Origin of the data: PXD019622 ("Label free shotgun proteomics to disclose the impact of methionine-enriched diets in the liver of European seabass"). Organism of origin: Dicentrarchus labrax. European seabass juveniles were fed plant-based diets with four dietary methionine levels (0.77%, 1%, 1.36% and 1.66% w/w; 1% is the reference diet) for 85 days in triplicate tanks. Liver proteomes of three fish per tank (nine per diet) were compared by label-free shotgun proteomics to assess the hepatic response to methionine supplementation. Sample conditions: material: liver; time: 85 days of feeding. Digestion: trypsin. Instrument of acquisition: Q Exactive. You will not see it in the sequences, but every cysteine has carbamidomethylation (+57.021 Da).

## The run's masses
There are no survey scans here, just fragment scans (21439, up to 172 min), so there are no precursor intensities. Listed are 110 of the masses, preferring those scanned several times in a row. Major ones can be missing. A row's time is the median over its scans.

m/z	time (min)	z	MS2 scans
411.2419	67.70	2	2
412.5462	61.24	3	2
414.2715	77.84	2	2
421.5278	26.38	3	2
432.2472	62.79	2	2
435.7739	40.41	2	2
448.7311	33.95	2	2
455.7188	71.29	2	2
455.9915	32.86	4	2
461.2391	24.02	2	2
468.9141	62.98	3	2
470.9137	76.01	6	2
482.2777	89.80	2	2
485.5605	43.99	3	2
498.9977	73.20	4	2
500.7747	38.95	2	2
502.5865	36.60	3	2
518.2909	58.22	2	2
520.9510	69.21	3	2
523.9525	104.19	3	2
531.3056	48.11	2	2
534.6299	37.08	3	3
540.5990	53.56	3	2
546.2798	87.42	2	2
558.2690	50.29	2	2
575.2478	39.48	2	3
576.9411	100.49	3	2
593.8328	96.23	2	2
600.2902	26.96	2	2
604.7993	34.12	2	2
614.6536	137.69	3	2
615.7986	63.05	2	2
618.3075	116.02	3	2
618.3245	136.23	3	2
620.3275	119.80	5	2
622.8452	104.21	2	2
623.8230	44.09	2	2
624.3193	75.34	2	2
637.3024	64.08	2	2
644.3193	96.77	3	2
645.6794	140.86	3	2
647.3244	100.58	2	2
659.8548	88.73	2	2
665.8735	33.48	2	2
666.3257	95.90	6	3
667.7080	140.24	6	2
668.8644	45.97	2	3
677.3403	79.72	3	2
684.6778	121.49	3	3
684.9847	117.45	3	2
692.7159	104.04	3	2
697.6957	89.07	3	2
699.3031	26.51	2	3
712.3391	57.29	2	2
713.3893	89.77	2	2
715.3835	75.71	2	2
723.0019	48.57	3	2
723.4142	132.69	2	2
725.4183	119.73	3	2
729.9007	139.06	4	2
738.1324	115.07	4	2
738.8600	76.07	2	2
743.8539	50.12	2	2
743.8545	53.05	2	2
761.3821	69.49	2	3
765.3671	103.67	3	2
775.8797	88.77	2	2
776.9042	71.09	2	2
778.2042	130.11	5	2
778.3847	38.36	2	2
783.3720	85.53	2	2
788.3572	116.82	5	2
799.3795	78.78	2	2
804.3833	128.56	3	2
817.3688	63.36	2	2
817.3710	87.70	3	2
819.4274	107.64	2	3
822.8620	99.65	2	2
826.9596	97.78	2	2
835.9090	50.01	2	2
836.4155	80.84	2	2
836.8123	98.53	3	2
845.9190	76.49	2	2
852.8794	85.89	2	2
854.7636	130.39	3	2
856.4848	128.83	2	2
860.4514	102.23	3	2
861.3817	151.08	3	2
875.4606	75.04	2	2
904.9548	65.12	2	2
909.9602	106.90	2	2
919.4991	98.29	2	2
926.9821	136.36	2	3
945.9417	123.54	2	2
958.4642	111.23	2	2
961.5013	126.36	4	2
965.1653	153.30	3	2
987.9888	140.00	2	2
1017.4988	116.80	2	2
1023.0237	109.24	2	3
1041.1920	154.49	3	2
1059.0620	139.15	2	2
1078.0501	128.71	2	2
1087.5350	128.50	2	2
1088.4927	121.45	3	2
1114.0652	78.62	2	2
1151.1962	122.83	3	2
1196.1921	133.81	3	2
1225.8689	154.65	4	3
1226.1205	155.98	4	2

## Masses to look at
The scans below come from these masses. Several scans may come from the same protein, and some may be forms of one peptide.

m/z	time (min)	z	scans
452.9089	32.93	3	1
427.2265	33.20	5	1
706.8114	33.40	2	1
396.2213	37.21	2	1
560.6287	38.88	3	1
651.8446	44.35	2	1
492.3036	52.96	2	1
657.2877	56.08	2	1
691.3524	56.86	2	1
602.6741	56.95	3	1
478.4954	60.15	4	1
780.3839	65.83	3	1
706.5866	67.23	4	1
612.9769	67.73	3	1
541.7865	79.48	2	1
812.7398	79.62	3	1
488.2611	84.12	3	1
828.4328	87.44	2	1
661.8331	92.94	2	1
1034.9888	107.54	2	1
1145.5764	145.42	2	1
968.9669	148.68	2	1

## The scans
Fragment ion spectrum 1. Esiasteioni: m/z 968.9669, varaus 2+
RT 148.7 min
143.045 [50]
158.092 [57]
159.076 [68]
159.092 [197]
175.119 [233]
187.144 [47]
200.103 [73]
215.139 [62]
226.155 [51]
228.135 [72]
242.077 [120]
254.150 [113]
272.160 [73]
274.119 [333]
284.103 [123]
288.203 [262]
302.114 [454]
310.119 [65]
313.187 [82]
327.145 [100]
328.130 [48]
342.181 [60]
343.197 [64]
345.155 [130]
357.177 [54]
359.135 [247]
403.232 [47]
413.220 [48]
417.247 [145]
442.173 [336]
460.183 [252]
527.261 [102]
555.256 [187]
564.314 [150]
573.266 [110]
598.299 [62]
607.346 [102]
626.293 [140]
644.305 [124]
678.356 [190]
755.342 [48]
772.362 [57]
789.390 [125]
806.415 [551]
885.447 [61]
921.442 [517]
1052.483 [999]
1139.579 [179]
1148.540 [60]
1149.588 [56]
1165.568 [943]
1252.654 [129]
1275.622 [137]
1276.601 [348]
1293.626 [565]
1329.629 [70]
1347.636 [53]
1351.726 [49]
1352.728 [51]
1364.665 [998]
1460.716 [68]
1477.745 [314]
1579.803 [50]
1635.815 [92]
First choice: DWGTLAQLMDQNFELR - confident
Source protein: Glucuronokinase with putative uridyl pyrophosphorylase (A0A8C4DY47)
Peak identities:
158.092 y1-NH3
159.076 internal GT
159.092 W immonium
175.119 y1
187.144 internal TL-CO
200.103 internal AQ
215.139 internal TL
254.150 internal GTL-H2O
272.160 internal GTL
274.119 a2
284.103 b2-H2O
288.203 y2
302.114 b2
313.187 internal LAQ
327.145 internal WGT-H2O
343.197 internal GTLA
345.155 internal WGT
359.135 b3
417.247 y3
442.173 b4-H2O
460.183 b4
555.256 b5-H2O
564.314 y4
573.266 b5
626.293 b6-H2O
644.305 b6
678.356 y5
755.342 b7-NH3
772.362 b7
789.390 y6-NH3
806.415 y6
885.447 b8
921.442 y7
1052.483 y8
1148.540 y9-NH3
1165.568 y9
1275.622 y10-H2O
1276.601 y10-NH3
1293.626 y10
1347.636 y11-NH3
1364.665 y11
1460.716 y12-NH3
1477.745 y12
1635.815 y14

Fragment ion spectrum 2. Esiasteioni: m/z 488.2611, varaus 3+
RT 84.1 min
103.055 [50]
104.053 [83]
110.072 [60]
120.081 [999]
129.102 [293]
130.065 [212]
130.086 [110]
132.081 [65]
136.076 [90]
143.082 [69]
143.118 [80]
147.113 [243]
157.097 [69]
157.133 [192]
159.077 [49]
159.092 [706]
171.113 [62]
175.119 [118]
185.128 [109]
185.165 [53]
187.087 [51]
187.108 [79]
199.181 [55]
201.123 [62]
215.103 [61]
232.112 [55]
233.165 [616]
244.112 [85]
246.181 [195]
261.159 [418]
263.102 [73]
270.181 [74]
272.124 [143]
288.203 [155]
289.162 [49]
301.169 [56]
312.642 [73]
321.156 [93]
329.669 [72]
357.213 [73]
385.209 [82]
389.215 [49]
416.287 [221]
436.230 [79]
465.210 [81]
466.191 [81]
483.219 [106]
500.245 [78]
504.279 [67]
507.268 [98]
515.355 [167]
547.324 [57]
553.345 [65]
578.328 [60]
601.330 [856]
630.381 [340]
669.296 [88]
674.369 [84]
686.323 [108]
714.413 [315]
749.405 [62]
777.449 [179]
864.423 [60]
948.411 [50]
First choice: KENQWFDVGIVK - confident
Source protein: Host cell factor 1 (HCFC1A, E6ZFQ6)
Peak identities:
120.081 F immonium
129.102 y1-H2O
130.086 y1-NH3
147.113 y1
159.092 W immonium
246.181 y2
270.181 internal VGI
272.124 internal DVG
385.209 internal DVGI
416.287 y4
483.219 b4-NH3
500.245 b4
515.355 y5
630.381 y6
669.296 b5-NH3
686.323 b5
777.449 y7
948.411 b7

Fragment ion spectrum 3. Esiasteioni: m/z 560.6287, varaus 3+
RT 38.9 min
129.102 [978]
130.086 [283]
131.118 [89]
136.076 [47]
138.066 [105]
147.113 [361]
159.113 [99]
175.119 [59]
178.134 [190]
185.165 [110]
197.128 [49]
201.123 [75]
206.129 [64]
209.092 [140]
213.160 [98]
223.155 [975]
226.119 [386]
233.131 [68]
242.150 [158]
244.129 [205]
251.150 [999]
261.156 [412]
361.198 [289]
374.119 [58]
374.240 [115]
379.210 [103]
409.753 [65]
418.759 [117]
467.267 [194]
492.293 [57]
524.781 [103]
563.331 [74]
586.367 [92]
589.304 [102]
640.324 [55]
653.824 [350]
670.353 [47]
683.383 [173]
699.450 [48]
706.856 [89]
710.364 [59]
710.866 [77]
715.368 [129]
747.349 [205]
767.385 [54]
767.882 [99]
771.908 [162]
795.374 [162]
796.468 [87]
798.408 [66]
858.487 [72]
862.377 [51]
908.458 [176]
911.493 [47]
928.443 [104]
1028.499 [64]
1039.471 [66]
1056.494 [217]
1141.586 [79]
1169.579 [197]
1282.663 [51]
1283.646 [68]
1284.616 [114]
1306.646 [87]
First choice: unassigned

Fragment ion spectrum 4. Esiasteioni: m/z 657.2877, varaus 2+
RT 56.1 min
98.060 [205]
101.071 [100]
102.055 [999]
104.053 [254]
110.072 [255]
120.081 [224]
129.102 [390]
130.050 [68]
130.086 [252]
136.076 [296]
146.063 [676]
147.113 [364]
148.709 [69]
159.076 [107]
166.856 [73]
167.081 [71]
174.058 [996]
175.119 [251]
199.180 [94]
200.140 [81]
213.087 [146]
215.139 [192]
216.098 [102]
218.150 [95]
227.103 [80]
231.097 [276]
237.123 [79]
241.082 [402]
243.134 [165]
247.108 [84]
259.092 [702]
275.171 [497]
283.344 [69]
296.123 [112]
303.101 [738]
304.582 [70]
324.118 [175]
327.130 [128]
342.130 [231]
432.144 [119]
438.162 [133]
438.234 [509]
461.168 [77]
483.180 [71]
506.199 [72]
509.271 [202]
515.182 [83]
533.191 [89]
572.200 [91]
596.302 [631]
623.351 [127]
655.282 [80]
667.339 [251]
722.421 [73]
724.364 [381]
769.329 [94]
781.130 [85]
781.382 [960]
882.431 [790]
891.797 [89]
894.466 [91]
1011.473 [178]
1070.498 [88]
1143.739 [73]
First choice: (ac)-MEETGGASAYGAK - confident
Source protein: Synaptogyrin 2b (A0A8C4INE0)
Peak identities:
102.055 E immonium
104.053 M immonium
129.102 y1-H2O
130.086 y1-NH3
136.076 Y immonium
146.063 a1
147.113 y1
159.076 internal TG
174.058 b1
200.140 y2-H2O
213.087 internal ET-H2O
216.098 internal TGG
218.150 y2
231.097 internal ET
241.082 internal EE-H2O
259.092 internal EE
275.171 y3
303.101 b2
432.144 b3
438.234 y4
509.271 y5
515.182 b4-H2O
533.191 b4
572.200 b5-H2O
596.302 y6
667.339 y7
724.364 y8
781.382 y9
882.431 y10
1011.473 y11

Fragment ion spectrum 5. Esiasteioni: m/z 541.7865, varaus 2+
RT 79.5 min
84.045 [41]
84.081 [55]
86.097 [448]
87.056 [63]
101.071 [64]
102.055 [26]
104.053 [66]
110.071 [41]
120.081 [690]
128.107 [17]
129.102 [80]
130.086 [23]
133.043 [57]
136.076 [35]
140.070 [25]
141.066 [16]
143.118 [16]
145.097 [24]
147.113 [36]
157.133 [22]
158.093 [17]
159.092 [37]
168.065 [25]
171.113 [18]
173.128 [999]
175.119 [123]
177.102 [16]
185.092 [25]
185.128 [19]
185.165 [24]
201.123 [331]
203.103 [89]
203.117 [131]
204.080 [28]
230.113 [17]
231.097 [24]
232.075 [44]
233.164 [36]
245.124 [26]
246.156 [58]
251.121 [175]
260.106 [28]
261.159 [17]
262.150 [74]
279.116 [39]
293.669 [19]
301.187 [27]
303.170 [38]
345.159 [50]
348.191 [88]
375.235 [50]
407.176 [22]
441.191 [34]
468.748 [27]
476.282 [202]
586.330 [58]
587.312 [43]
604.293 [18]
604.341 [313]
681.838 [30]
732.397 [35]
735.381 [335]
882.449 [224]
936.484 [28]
First choice: SLFMQTLSR - confident
Source protein: Coatomer subunit alpha (copa, A0A8C4DT67)
Peak identities:
84.045 Q-NH3 immonium
86.097 L/I immonium
101.071 Q immonium
104.053 M immonium
120.081 F immonium
158.093 y1-NH3
173.128 a2
175.119 y1
201.123 b2
230.113 internal QT
233.164 internal LF-CO
245.124 y2-NH3
251.121 internal FM-CO
260.106 internal MQ
261.159 internal LF
262.150 y2
279.116 internal FM
293.669 y5-H2O++
348.191 b3
375.235 y3
407.176 internal FMQ
476.282 y4
586.330 y5-H2O
587.312 y5-NH3
604.341 y5
735.381 y6
882.449 y7

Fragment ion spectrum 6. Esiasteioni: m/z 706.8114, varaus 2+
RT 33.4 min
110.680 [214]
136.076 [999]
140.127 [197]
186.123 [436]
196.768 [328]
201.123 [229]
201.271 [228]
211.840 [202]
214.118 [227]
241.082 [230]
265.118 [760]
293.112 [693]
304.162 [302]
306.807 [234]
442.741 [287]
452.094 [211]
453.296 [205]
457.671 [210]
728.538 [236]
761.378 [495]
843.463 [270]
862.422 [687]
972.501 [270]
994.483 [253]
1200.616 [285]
First choice: YEEETGSLAEER - probable
Source protein: Small ribosomal subunit protein mS26 (mrps26, A0A8P4GG45)
Peak identities:
136.076 Y immonium
201.123 internal SL
265.118 a2
293.112 b2
304.162 y2
761.378 y7
862.422 y8

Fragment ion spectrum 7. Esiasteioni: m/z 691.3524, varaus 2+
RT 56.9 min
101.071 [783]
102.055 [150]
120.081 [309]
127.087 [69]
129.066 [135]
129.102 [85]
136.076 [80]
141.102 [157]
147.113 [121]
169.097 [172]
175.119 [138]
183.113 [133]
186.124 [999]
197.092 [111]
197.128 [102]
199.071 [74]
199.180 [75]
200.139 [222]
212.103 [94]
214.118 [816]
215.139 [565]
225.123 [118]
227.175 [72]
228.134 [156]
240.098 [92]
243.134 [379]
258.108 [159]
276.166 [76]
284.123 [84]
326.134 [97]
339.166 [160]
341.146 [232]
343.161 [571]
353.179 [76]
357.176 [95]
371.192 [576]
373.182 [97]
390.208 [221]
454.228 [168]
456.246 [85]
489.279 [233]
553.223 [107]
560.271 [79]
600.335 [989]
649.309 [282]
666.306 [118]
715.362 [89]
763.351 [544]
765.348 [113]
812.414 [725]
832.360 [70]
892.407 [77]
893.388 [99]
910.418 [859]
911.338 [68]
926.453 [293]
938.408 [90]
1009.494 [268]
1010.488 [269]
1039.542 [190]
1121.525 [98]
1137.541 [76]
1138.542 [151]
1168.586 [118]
First choice: NVELNPDPNEIK - confident
Source protein: isopentenyl-diphosphate Delta-isomerase (idi1, A0A8P4G3Q9)
Peak identities:
102.055 E immonium
129.102 y1-H2O
147.113 y1
186.124 a2
197.092 b2-NH3
214.118 b2
326.134 b3-NH3
339.166 internal ELN-H2O
341.146 internal PNE
343.161 b3
357.176 internal ELN
454.228 internal ELNP
456.246 b4
553.223 internal PDPNE
600.335 y5
666.306 internal PDPNEI
715.362 y6
812.414 y7
926.453 y8
1039.542 y9
1168.586 y10

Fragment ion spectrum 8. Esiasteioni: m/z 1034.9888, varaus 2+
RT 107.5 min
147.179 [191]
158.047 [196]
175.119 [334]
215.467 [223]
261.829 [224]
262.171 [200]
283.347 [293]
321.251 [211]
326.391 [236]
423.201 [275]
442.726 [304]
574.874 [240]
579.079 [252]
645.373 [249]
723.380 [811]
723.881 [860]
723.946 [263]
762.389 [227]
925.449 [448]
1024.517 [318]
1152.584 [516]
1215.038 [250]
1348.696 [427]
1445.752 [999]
First choice: YSNDGSPPVQVYWNSLSR - probable
Source protein: Cullin-9 (LOC127361208, A0A8P4KH06)
Peak identities:
175.119 y1
723.380 y12++
723.881 y12++ iso1
762.389 y6
925.449 y7
1024.517 y8
1152.584 y9
1348.696 y11
1445.752 y12

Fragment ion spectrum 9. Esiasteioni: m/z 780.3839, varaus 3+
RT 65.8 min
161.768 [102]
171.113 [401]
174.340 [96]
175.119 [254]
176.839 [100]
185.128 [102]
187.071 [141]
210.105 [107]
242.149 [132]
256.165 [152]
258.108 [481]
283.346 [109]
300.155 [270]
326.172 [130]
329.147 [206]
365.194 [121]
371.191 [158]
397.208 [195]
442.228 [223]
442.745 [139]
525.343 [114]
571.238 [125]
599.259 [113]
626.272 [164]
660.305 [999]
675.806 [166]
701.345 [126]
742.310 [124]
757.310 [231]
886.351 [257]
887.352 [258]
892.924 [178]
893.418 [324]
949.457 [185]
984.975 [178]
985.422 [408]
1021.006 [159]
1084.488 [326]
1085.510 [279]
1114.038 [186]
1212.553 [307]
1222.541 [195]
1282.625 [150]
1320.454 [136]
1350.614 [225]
First choice: LGEAALLQGHHQVVEMCYQR - confident
Source protein: Coatomer subunit alpha (copa, A0A8C4DT67)
Peak identities:
171.113 b2
175.119 y1
256.165 internal AAL
258.108 internal GEA
300.155 b3
329.147 internal GEAA
365.194 internal HQV
371.191 b4
442.228 b5
626.272 y4
757.310 y5
886.351 y6
887.352 y6 iso1
892.924 y14++
893.418 y14++ iso1
949.457 y15++
984.975 y16++
985.422 y7
1084.488 y8
1212.553 y9

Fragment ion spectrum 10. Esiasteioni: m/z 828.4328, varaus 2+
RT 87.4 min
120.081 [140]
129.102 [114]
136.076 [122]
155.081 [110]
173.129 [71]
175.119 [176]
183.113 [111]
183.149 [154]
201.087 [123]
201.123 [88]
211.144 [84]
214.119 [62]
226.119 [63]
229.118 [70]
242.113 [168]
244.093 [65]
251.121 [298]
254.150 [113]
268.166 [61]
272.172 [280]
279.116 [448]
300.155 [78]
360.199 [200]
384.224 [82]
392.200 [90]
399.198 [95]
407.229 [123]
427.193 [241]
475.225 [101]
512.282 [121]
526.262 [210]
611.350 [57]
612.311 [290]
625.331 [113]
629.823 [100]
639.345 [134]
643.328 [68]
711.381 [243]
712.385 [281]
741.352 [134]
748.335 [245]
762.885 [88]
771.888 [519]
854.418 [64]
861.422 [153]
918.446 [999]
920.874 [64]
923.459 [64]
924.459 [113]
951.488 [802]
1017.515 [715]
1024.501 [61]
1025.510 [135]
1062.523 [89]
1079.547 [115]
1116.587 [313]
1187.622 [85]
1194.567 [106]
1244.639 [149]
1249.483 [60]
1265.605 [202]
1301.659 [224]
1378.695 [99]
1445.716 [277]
First choice: LPGSGGAVVGLCLDNAR - confident
Source protein: Glucuronokinase with putative uridyl pyrophosphorylase (A0A8C4DY47)
Peak identities:
155.081 internal PG
175.119 y1
183.149 a2
201.123 internal LD-CO
211.144 b2
229.118 internal LD
242.113 internal PGS
268.166 b3
360.199 y3
427.193 internal PGSGGA
475.225 y4
611.350 a8
639.345 b8
748.335 y6
762.885 y16-H2O++
771.888 y16++
861.422 y7
918.446 y8
1017.515 y9
1116.587 y10
1187.622 y11
1244.639 y12
1301.659 y13
1445.716 y15

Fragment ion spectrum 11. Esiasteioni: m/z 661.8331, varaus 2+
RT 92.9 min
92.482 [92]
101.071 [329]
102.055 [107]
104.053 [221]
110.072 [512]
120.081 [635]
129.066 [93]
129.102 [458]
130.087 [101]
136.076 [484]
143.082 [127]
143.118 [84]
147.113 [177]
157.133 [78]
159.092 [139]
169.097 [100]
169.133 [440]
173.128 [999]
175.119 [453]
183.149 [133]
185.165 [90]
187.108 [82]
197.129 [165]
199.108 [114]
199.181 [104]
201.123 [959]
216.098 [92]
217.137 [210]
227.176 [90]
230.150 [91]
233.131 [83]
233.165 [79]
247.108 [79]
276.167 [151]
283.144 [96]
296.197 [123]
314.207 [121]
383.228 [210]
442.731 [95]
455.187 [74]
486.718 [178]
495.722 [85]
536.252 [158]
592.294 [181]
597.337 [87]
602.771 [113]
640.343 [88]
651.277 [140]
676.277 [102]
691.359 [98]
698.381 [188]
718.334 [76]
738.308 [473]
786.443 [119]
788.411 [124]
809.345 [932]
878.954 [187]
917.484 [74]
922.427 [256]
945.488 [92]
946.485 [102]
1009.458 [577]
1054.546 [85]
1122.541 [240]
First choice: SIISLASDEMTR - confident
Source protein: HEAT repeat-containing protein 7A (mroh1, A0A8C4DB04)
Peak identities:
102.055 E immonium
104.053 M immonium
173.128 a2
175.119 y1
199.181 internal II-CO
201.123 b2
227.176 internal II
276.167 y2
296.197 b3-H2O
314.207 b3
383.228 b4-H2O
536.252 y4
651.277 y5
738.308 y6
809.345 y7
922.427 y8
1009.458 y9
1122.541 y10

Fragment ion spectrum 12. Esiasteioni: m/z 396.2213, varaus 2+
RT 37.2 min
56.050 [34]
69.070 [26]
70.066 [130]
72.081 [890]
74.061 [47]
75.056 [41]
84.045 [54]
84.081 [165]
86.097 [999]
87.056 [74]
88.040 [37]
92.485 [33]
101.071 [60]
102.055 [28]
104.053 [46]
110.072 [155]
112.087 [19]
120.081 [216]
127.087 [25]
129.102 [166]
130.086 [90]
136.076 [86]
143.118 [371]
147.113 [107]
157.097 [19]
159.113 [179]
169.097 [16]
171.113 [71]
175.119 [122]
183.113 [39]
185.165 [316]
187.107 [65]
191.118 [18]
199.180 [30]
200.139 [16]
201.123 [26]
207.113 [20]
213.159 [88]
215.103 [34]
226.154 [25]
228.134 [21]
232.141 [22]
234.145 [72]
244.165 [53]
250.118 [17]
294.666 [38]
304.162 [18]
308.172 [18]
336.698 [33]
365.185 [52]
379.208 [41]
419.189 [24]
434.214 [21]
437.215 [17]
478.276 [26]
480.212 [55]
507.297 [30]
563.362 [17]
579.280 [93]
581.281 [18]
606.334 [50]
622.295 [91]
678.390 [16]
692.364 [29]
First choice: VLVDMSK - confident
Source protein: T-complex protein 1 subunit beta (cct2, A0A8C4HNT2)
Peak identities:
72.081 V immonium
84.081 K-NH3 immonium
86.097 L/I immonium
88.040 D immonium
104.053 M immonium
129.102 y1-H2O
130.086 y1-NH3
147.113 y1
185.165 a2
187.107 internal VD-CO
213.159 b2
215.103 internal VD
234.145 y2
365.185 y3
480.212 y4
579.280 y5
692.364 y6

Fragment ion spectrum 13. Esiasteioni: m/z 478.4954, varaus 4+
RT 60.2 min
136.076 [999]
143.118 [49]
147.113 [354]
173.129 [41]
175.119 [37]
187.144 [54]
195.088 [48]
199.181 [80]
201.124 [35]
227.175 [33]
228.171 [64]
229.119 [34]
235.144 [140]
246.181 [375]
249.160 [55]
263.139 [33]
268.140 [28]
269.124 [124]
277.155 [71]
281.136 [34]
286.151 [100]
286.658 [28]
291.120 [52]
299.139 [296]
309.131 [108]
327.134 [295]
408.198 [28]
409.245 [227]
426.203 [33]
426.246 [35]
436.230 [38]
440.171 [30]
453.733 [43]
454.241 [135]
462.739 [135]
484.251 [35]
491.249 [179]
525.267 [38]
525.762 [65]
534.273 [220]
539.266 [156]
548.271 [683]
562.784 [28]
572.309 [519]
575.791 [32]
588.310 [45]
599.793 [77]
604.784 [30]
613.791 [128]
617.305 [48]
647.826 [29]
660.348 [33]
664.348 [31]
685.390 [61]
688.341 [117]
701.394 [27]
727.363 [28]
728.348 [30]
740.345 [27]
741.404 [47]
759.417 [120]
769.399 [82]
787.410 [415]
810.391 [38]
First choice: ERPAYAVHGNMLYYVK - confident
Source protein: Coatomer subunit alpha (copa, A0A8C4DT67)
Peak identities:
136.076 Y immonium
147.113 y1
195.088 internal HG
228.171 y2-H2O
235.144 internal YV-CO
246.181 y2
249.160 internal LY-CO
263.139 internal YV
268.140 b2-H2O
269.124 b2-NH3
277.155 internal LY
286.151 b2
286.658 y4++
299.139 internal YY-CO
309.131 internal HGN
327.134 internal YY
408.198 internal MLY
409.245 y3
426.203 internal YYV
426.246 a4
436.230 b4-H2O
440.171 internal HGNM
453.733 b8-H2O++
454.241 b4
462.739 b8++
491.249 b9++
539.266 b10-H2O++
548.271 b10++
562.784 y9++
572.309 y4
604.784 b11-H2O++
613.791 b11++
617.305 b5
660.348 a6
685.390 y5
688.341 b6
759.417 a7
769.399 b7-H2O
787.410 b7

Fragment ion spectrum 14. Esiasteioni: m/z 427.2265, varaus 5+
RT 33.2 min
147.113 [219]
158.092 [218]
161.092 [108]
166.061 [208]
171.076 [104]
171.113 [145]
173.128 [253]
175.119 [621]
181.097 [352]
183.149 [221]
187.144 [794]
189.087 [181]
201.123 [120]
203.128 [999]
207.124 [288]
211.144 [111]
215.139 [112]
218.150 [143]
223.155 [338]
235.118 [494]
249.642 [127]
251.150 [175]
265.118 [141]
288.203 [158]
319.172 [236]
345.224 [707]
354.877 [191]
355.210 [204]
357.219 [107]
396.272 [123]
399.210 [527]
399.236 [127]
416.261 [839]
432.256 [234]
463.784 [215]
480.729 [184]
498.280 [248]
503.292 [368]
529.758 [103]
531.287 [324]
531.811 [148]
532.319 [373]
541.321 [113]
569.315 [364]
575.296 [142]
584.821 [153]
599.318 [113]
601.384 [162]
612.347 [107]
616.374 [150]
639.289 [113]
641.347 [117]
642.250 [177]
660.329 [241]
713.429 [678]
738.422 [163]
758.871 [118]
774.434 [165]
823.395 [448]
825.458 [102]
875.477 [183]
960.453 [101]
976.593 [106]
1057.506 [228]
First choice: LSTGRPIVNHPHYEDAGLR - confident
Source protein: Dpy-19-like 1, like (H. sapiens) (dpy19l1l, A0A8P4G7L2)
Peak identities:
158.092 y1-NH3
173.128 a2
175.119 y1
201.123 b2
288.203 y2
345.224 y3
399.236 y4-NH3
416.261 y4
480.729 y8++
531.287 y5
612.347 b6
642.250 internal PHYED
660.329 y6
823.395 y7
960.453 y8
1057.506 y9

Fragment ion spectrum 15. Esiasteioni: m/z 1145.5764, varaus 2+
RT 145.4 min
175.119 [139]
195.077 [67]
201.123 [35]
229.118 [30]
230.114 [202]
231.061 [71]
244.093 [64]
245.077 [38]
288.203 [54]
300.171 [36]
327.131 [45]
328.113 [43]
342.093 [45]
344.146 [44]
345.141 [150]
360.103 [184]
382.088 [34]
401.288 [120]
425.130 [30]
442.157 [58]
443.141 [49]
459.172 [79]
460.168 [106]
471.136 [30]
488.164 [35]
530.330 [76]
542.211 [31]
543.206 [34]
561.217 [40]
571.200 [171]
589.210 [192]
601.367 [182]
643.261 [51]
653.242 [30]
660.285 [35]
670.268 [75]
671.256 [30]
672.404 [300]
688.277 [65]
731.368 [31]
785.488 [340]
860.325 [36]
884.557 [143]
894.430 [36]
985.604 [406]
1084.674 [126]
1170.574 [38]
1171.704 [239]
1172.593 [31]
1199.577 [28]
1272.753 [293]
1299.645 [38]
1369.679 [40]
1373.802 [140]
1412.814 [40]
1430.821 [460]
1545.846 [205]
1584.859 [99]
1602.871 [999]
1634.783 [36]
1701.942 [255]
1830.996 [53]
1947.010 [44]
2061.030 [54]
First choice: TQDDEVGDGTTSVTVLAAELLR - confident
Source protein: T-complex protein 1 subunit beta (cct2, A0A8C4HNT2)
Peak identities:
175.119 y1
201.123 internal VT
229.118 internal EV
230.114 b2
231.061 internal DD
244.093 internal QD
245.077 internal DE
288.203 y2
327.131 b3-H2O
328.113 b3-NH3
342.093 internal DDE-H2O
344.146 internal DEV
345.141 b3
360.103 internal DDE
401.288 y3
442.157 b4-H2O
443.141 b4-NH3
459.172 internal DDEV
460.168 b4
488.164 internal QDDE
530.330 y4
561.217 a5
571.200 b5-H2O
589.210 b5
601.367 y5
660.285 a6
670.268 b6-H2O
671.256 b6-NH3
672.404 y6
688.277 b6
785.488 y7
860.325 b8
884.557 y8
985.604 y9
1084.674 y10
1171.704 y11
1272.753 y12
1373.802 y13
1412.814 y14-H2O
1430.821 y14
1545.846 y15
1584.859 y16-H2O
1602.871 y16
1701.942 y17
1830.996 y18
2061.030 y20

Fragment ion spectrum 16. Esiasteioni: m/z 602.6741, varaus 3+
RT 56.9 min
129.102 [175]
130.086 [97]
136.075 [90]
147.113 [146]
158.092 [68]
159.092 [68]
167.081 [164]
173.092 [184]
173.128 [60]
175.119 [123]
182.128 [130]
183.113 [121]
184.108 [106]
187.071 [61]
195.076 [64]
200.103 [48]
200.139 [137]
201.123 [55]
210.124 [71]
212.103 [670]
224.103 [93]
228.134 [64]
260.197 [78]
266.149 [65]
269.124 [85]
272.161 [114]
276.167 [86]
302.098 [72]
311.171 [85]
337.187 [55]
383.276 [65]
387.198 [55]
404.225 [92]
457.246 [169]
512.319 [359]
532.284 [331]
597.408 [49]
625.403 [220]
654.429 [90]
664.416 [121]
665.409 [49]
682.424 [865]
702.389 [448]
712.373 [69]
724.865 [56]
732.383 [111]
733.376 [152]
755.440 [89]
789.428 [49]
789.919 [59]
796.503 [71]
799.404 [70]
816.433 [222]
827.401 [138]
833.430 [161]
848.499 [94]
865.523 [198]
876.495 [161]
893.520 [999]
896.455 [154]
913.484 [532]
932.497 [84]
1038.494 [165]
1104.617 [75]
First choice: RLLELGPNPNVAQQTR - probable
Source protein: Coatomer subunit alpha (copa, A0A8C4DT67)
Peak identities:
158.092 y1-NH3
175.119 y1
184.108 internal PN-CO
200.103 internal AQ
212.103 internal PN
269.124 internal GPN
276.167 y2
311.171 internal PNV
383.276 b3
387.198 y3-NH3
404.225 y3
457.246 y8++
512.319 b4
532.284 y4
597.408 a5
625.403 b5
654.429 a6
664.416 b6-H2O
682.424 b6
702.389 y6
712.373 y13++
799.404 y7-NH3
816.433 y7
865.523 a8
876.495 b8-NH3
893.520 b8
896.455 y8-NH3
913.484 y8
1104.617 b10

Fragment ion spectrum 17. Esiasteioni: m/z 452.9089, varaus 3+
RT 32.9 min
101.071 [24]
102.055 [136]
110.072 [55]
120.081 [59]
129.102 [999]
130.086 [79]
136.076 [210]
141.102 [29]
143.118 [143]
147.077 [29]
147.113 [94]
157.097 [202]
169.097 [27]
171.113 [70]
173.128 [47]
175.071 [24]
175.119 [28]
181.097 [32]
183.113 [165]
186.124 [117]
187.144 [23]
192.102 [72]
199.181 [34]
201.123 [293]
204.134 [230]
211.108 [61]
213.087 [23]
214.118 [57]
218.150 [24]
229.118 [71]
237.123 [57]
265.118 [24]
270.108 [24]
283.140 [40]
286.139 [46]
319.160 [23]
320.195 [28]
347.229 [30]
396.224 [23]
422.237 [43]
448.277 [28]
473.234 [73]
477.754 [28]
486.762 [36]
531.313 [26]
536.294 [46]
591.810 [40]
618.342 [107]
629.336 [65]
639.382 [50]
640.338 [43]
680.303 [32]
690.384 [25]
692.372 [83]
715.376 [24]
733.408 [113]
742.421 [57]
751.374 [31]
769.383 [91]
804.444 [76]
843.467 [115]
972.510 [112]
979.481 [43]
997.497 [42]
First choice: GVEVETLRPGDGK - confident
Source protein: peptidylprolyl isomerase (LOC127365409, A0A8P4G2E0)
Peak identities:
102.055 E immonium
129.102 a2
130.086 y1-NH3
147.113 y1
157.097 b2
186.124 y2-H2O
201.123 internal VE-CO
204.134 y2
211.108 internal VE-H2O
229.118 internal VE
237.123 y5++
270.108 internal PGD
286.139 b3
319.160 y3
422.237 y8++
473.234 y5
477.754 y9-H2O++
486.762 y9++
536.294 y10++
591.810 y11-H2O++
629.336 y6
742.421 y7
843.467 y8
972.510 y9

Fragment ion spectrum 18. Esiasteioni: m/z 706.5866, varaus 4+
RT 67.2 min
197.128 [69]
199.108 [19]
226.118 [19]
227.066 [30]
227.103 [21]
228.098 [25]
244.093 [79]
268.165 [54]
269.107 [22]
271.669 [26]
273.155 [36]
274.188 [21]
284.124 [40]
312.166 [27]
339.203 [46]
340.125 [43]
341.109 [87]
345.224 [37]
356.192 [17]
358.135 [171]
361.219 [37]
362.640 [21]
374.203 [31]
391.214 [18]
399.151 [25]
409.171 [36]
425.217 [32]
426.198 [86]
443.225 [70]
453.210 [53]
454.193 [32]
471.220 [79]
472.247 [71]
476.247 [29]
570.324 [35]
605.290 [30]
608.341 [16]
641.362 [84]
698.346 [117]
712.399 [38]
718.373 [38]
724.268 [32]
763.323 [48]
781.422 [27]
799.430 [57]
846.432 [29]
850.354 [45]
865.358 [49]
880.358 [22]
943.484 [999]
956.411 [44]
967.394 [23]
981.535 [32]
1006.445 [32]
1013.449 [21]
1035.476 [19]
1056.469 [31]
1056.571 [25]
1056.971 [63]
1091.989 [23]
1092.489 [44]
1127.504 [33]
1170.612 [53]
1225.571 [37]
First choice: no reliable match

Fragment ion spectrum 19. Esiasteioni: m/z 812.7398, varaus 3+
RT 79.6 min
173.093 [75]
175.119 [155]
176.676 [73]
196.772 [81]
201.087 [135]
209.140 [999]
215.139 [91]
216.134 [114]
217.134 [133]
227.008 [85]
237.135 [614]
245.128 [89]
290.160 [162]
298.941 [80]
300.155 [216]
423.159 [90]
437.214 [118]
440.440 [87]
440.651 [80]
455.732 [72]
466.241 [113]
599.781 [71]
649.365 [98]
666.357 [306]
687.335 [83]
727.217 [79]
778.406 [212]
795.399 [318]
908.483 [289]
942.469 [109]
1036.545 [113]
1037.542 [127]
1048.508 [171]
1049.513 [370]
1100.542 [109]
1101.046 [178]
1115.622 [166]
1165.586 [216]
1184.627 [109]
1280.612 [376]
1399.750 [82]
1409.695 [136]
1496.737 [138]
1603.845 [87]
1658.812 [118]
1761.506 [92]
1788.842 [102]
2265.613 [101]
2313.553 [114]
First choice: HVAEVLEYSKDEQLESLYQR - confident
Source protein: Eukaryotic translation initiation factor 2 subunit 1 (eif2s1b, A0A8C4IF41)
Peak identities:
173.093 internal AE-CO
175.119 y1
201.087 internal AE
209.140 a2
216.134 internal SK
237.135 b2
290.160 b3-H2O
300.155 internal VAE
437.214 b4
466.241 y3
649.365 b6
666.357 y5
778.406 b7
795.399 y6
908.483 y7
1036.545 y8
1037.542 y8 iso1
1100.542 y18++
1101.046 y18++ iso1
1165.586 y9
1280.612 y10
1658.812 y13

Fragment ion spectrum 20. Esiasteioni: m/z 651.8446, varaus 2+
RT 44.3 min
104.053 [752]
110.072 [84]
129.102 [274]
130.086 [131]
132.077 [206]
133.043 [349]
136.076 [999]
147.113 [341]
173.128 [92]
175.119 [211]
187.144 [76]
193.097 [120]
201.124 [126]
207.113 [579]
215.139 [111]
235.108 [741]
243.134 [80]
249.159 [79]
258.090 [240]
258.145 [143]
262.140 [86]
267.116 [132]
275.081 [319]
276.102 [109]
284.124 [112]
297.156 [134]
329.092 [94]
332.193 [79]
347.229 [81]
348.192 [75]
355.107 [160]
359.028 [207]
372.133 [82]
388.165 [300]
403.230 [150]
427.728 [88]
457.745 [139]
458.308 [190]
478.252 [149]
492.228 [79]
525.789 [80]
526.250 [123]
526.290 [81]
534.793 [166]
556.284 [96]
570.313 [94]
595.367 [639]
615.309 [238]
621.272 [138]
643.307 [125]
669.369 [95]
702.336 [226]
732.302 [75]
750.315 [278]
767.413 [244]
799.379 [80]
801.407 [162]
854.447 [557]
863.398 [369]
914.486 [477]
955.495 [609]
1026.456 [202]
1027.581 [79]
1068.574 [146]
First choice: YALTSGDHGIIR - confident
Source protein: Coatomer subunit alpha (copa, A0A8C4DT67)
Peak identities:
110.072 H immonium
136.076 Y immonium
175.119 y1
187.144 internal LT-CO
207.113 a2
215.139 internal LT
235.108 b2
348.192 b3
427.728 y8++
458.308 y4
478.252 y9++
525.789 y10-H2O++
526.290 y10-H2O++ iso1
534.793 y10++
570.313 y11++
595.367 y5
767.413 y7
854.447 y8
955.495 y9
1068.574 y10

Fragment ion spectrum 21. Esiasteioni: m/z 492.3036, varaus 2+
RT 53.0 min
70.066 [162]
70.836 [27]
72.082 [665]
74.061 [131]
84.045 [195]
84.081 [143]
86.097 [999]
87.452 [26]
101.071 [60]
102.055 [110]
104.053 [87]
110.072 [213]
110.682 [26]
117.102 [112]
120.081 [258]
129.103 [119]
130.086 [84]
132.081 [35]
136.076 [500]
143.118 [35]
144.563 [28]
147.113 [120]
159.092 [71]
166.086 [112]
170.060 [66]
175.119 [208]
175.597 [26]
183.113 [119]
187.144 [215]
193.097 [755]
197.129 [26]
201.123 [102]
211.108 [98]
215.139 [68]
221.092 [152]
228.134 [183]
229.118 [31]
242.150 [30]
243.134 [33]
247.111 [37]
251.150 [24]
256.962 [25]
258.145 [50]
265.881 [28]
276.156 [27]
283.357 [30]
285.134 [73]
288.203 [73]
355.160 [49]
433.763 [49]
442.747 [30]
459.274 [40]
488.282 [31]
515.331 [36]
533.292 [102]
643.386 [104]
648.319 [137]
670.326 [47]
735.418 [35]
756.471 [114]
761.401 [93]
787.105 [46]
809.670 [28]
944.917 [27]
First choice: VQIQQVLR - probable
Source protein: Poly [ADP-ribose] polymerase (A0A8C4EJQ5)
Peak identities:
72.082 V immonium
84.045 Q-NH3 immonium
86.097 L/I immonium
101.071 Q immonium
175.119 y1
211.108 b2-NH3
228.134 b2
288.203 y2
515.331 y4
643.386 y5
756.471 y6

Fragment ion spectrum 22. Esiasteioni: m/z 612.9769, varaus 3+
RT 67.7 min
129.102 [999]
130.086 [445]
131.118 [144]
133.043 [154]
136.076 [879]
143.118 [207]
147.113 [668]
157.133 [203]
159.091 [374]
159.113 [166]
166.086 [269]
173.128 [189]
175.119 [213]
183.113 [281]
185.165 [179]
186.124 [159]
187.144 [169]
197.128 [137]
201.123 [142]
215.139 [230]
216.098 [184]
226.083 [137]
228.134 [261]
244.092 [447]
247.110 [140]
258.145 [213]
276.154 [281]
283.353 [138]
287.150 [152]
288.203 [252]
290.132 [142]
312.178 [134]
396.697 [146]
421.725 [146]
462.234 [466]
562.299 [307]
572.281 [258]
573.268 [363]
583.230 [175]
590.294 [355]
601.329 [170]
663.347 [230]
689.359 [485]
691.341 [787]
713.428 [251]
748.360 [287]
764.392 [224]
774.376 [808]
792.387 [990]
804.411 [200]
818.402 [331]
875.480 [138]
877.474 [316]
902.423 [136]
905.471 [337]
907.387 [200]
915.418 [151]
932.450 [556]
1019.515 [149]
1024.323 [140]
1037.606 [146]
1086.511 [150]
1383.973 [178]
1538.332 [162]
First choice: IREYETLNEVQWEK - confident
Source protein: sphinganine-1-phosphate aldolase (sgpl1, A0A8C4EHV6)
Peak identities:
129.102 y1-H2O
130.086 y1-NH3
136.076 Y immonium
147.113 y1
159.091 W immonium
187.144 internal TL-CO
197.128 internal TL-H2O
215.139 internal TL
216.098 internal NE-CO
226.083 internal NE-H2O
228.134 internal LN
244.092 internal NE
258.145 y2-H2O
276.154 y2
396.697 b6++
462.234 y3
562.299 b4
572.281 y4-H2O
573.268 y4-NH3
590.294 y4
663.347 a5
689.359 y5
691.341 b5
764.392 a6
774.376 b6-H2O
792.387 b6
818.402 y6
877.474 a7
905.471 b7
915.418 y7-NH3
932.450 y7
1019.515 b8

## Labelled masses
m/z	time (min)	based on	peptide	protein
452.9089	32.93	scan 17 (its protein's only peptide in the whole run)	GVEVETLRPGDGK	peptidylprolyl isomerase (A0A8P4G2E0) (rests on one peptide)
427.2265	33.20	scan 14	LSTGRPIVNHPHYEDAGLR	dpy19l1l
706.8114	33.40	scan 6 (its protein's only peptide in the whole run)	YEEETGSLAEER	mrps26 (rests on one peptide)
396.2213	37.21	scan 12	VLVDMSK	cct2
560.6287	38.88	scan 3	not assigned	-
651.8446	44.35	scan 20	YALTSGDHGIIR	copa
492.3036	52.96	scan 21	VQIQQVLR	Poly [ADP-ribose] polymerase (A0A8C4EJQ5)
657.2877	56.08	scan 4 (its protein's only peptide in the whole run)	(ac)-MEETGGASAYGAK	Synaptogyrin 2b (A0A8C4INE0) (rests on one peptide)
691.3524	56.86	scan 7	NVELNPDPNEIK	idi1
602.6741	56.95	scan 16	RLLELGPNPNVAQQTR	copa
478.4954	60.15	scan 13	ERPAYAVHGNMLYYVK	copa
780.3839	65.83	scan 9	LGEAALLQGHHQVVEMCYQR	copa
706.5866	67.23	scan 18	not assigned	-
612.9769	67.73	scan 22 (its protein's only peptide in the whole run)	IREYETLNEVQWEK	sgpl1 (rests on one peptide)
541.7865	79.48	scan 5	SLFMQTLSR	copa
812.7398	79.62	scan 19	HVAEVLEYSKDEQLESLYQR	eif2s1b
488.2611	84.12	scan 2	KENQWFDVGIVK	HCFC1A
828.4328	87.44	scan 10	LPGSGGAVVGLCLDNAR	Glucuronokinase with putative uridyl pyrophosphorylase (A0A8C4DY47)
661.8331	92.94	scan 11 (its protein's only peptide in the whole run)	SIISLASDEMTR	mroh1 (rests on one peptide)
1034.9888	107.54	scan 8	YSNDGSPPVQVYWNSLSR	Cullin-9 (A0A8P4KH06)
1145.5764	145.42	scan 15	TQDDEVGDGTTSVTVLAAELLR	cct2
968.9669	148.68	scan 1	DWGTLAQLMDQNFELR	Glucuronokinase with putative uridyl pyrophosphorylase (A0A8C4DY47)

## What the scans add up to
- Scans 1 and 10: 2 peptides of Glucuronokinase with putative uridyl pyrophosphorylase (A0A8C4DY47). These scans cover residues 513-528 and 557-573 of its 597 residues.
- Scans 5, 9, 13, 16 and 20: 5 peptides of Coatomer subunit alpha (copa, A0A8C4DT67). These scans cover residues 322-337, 551-562, 677-696, 955-963 and 1125-1140 of its 1222 residues.
- Scans 12 and 15: 2 peptides of T-complex protein 1 subunit beta (cct2, A0A8C4HNT2). These scans cover residues 84-112 of its 536 residues.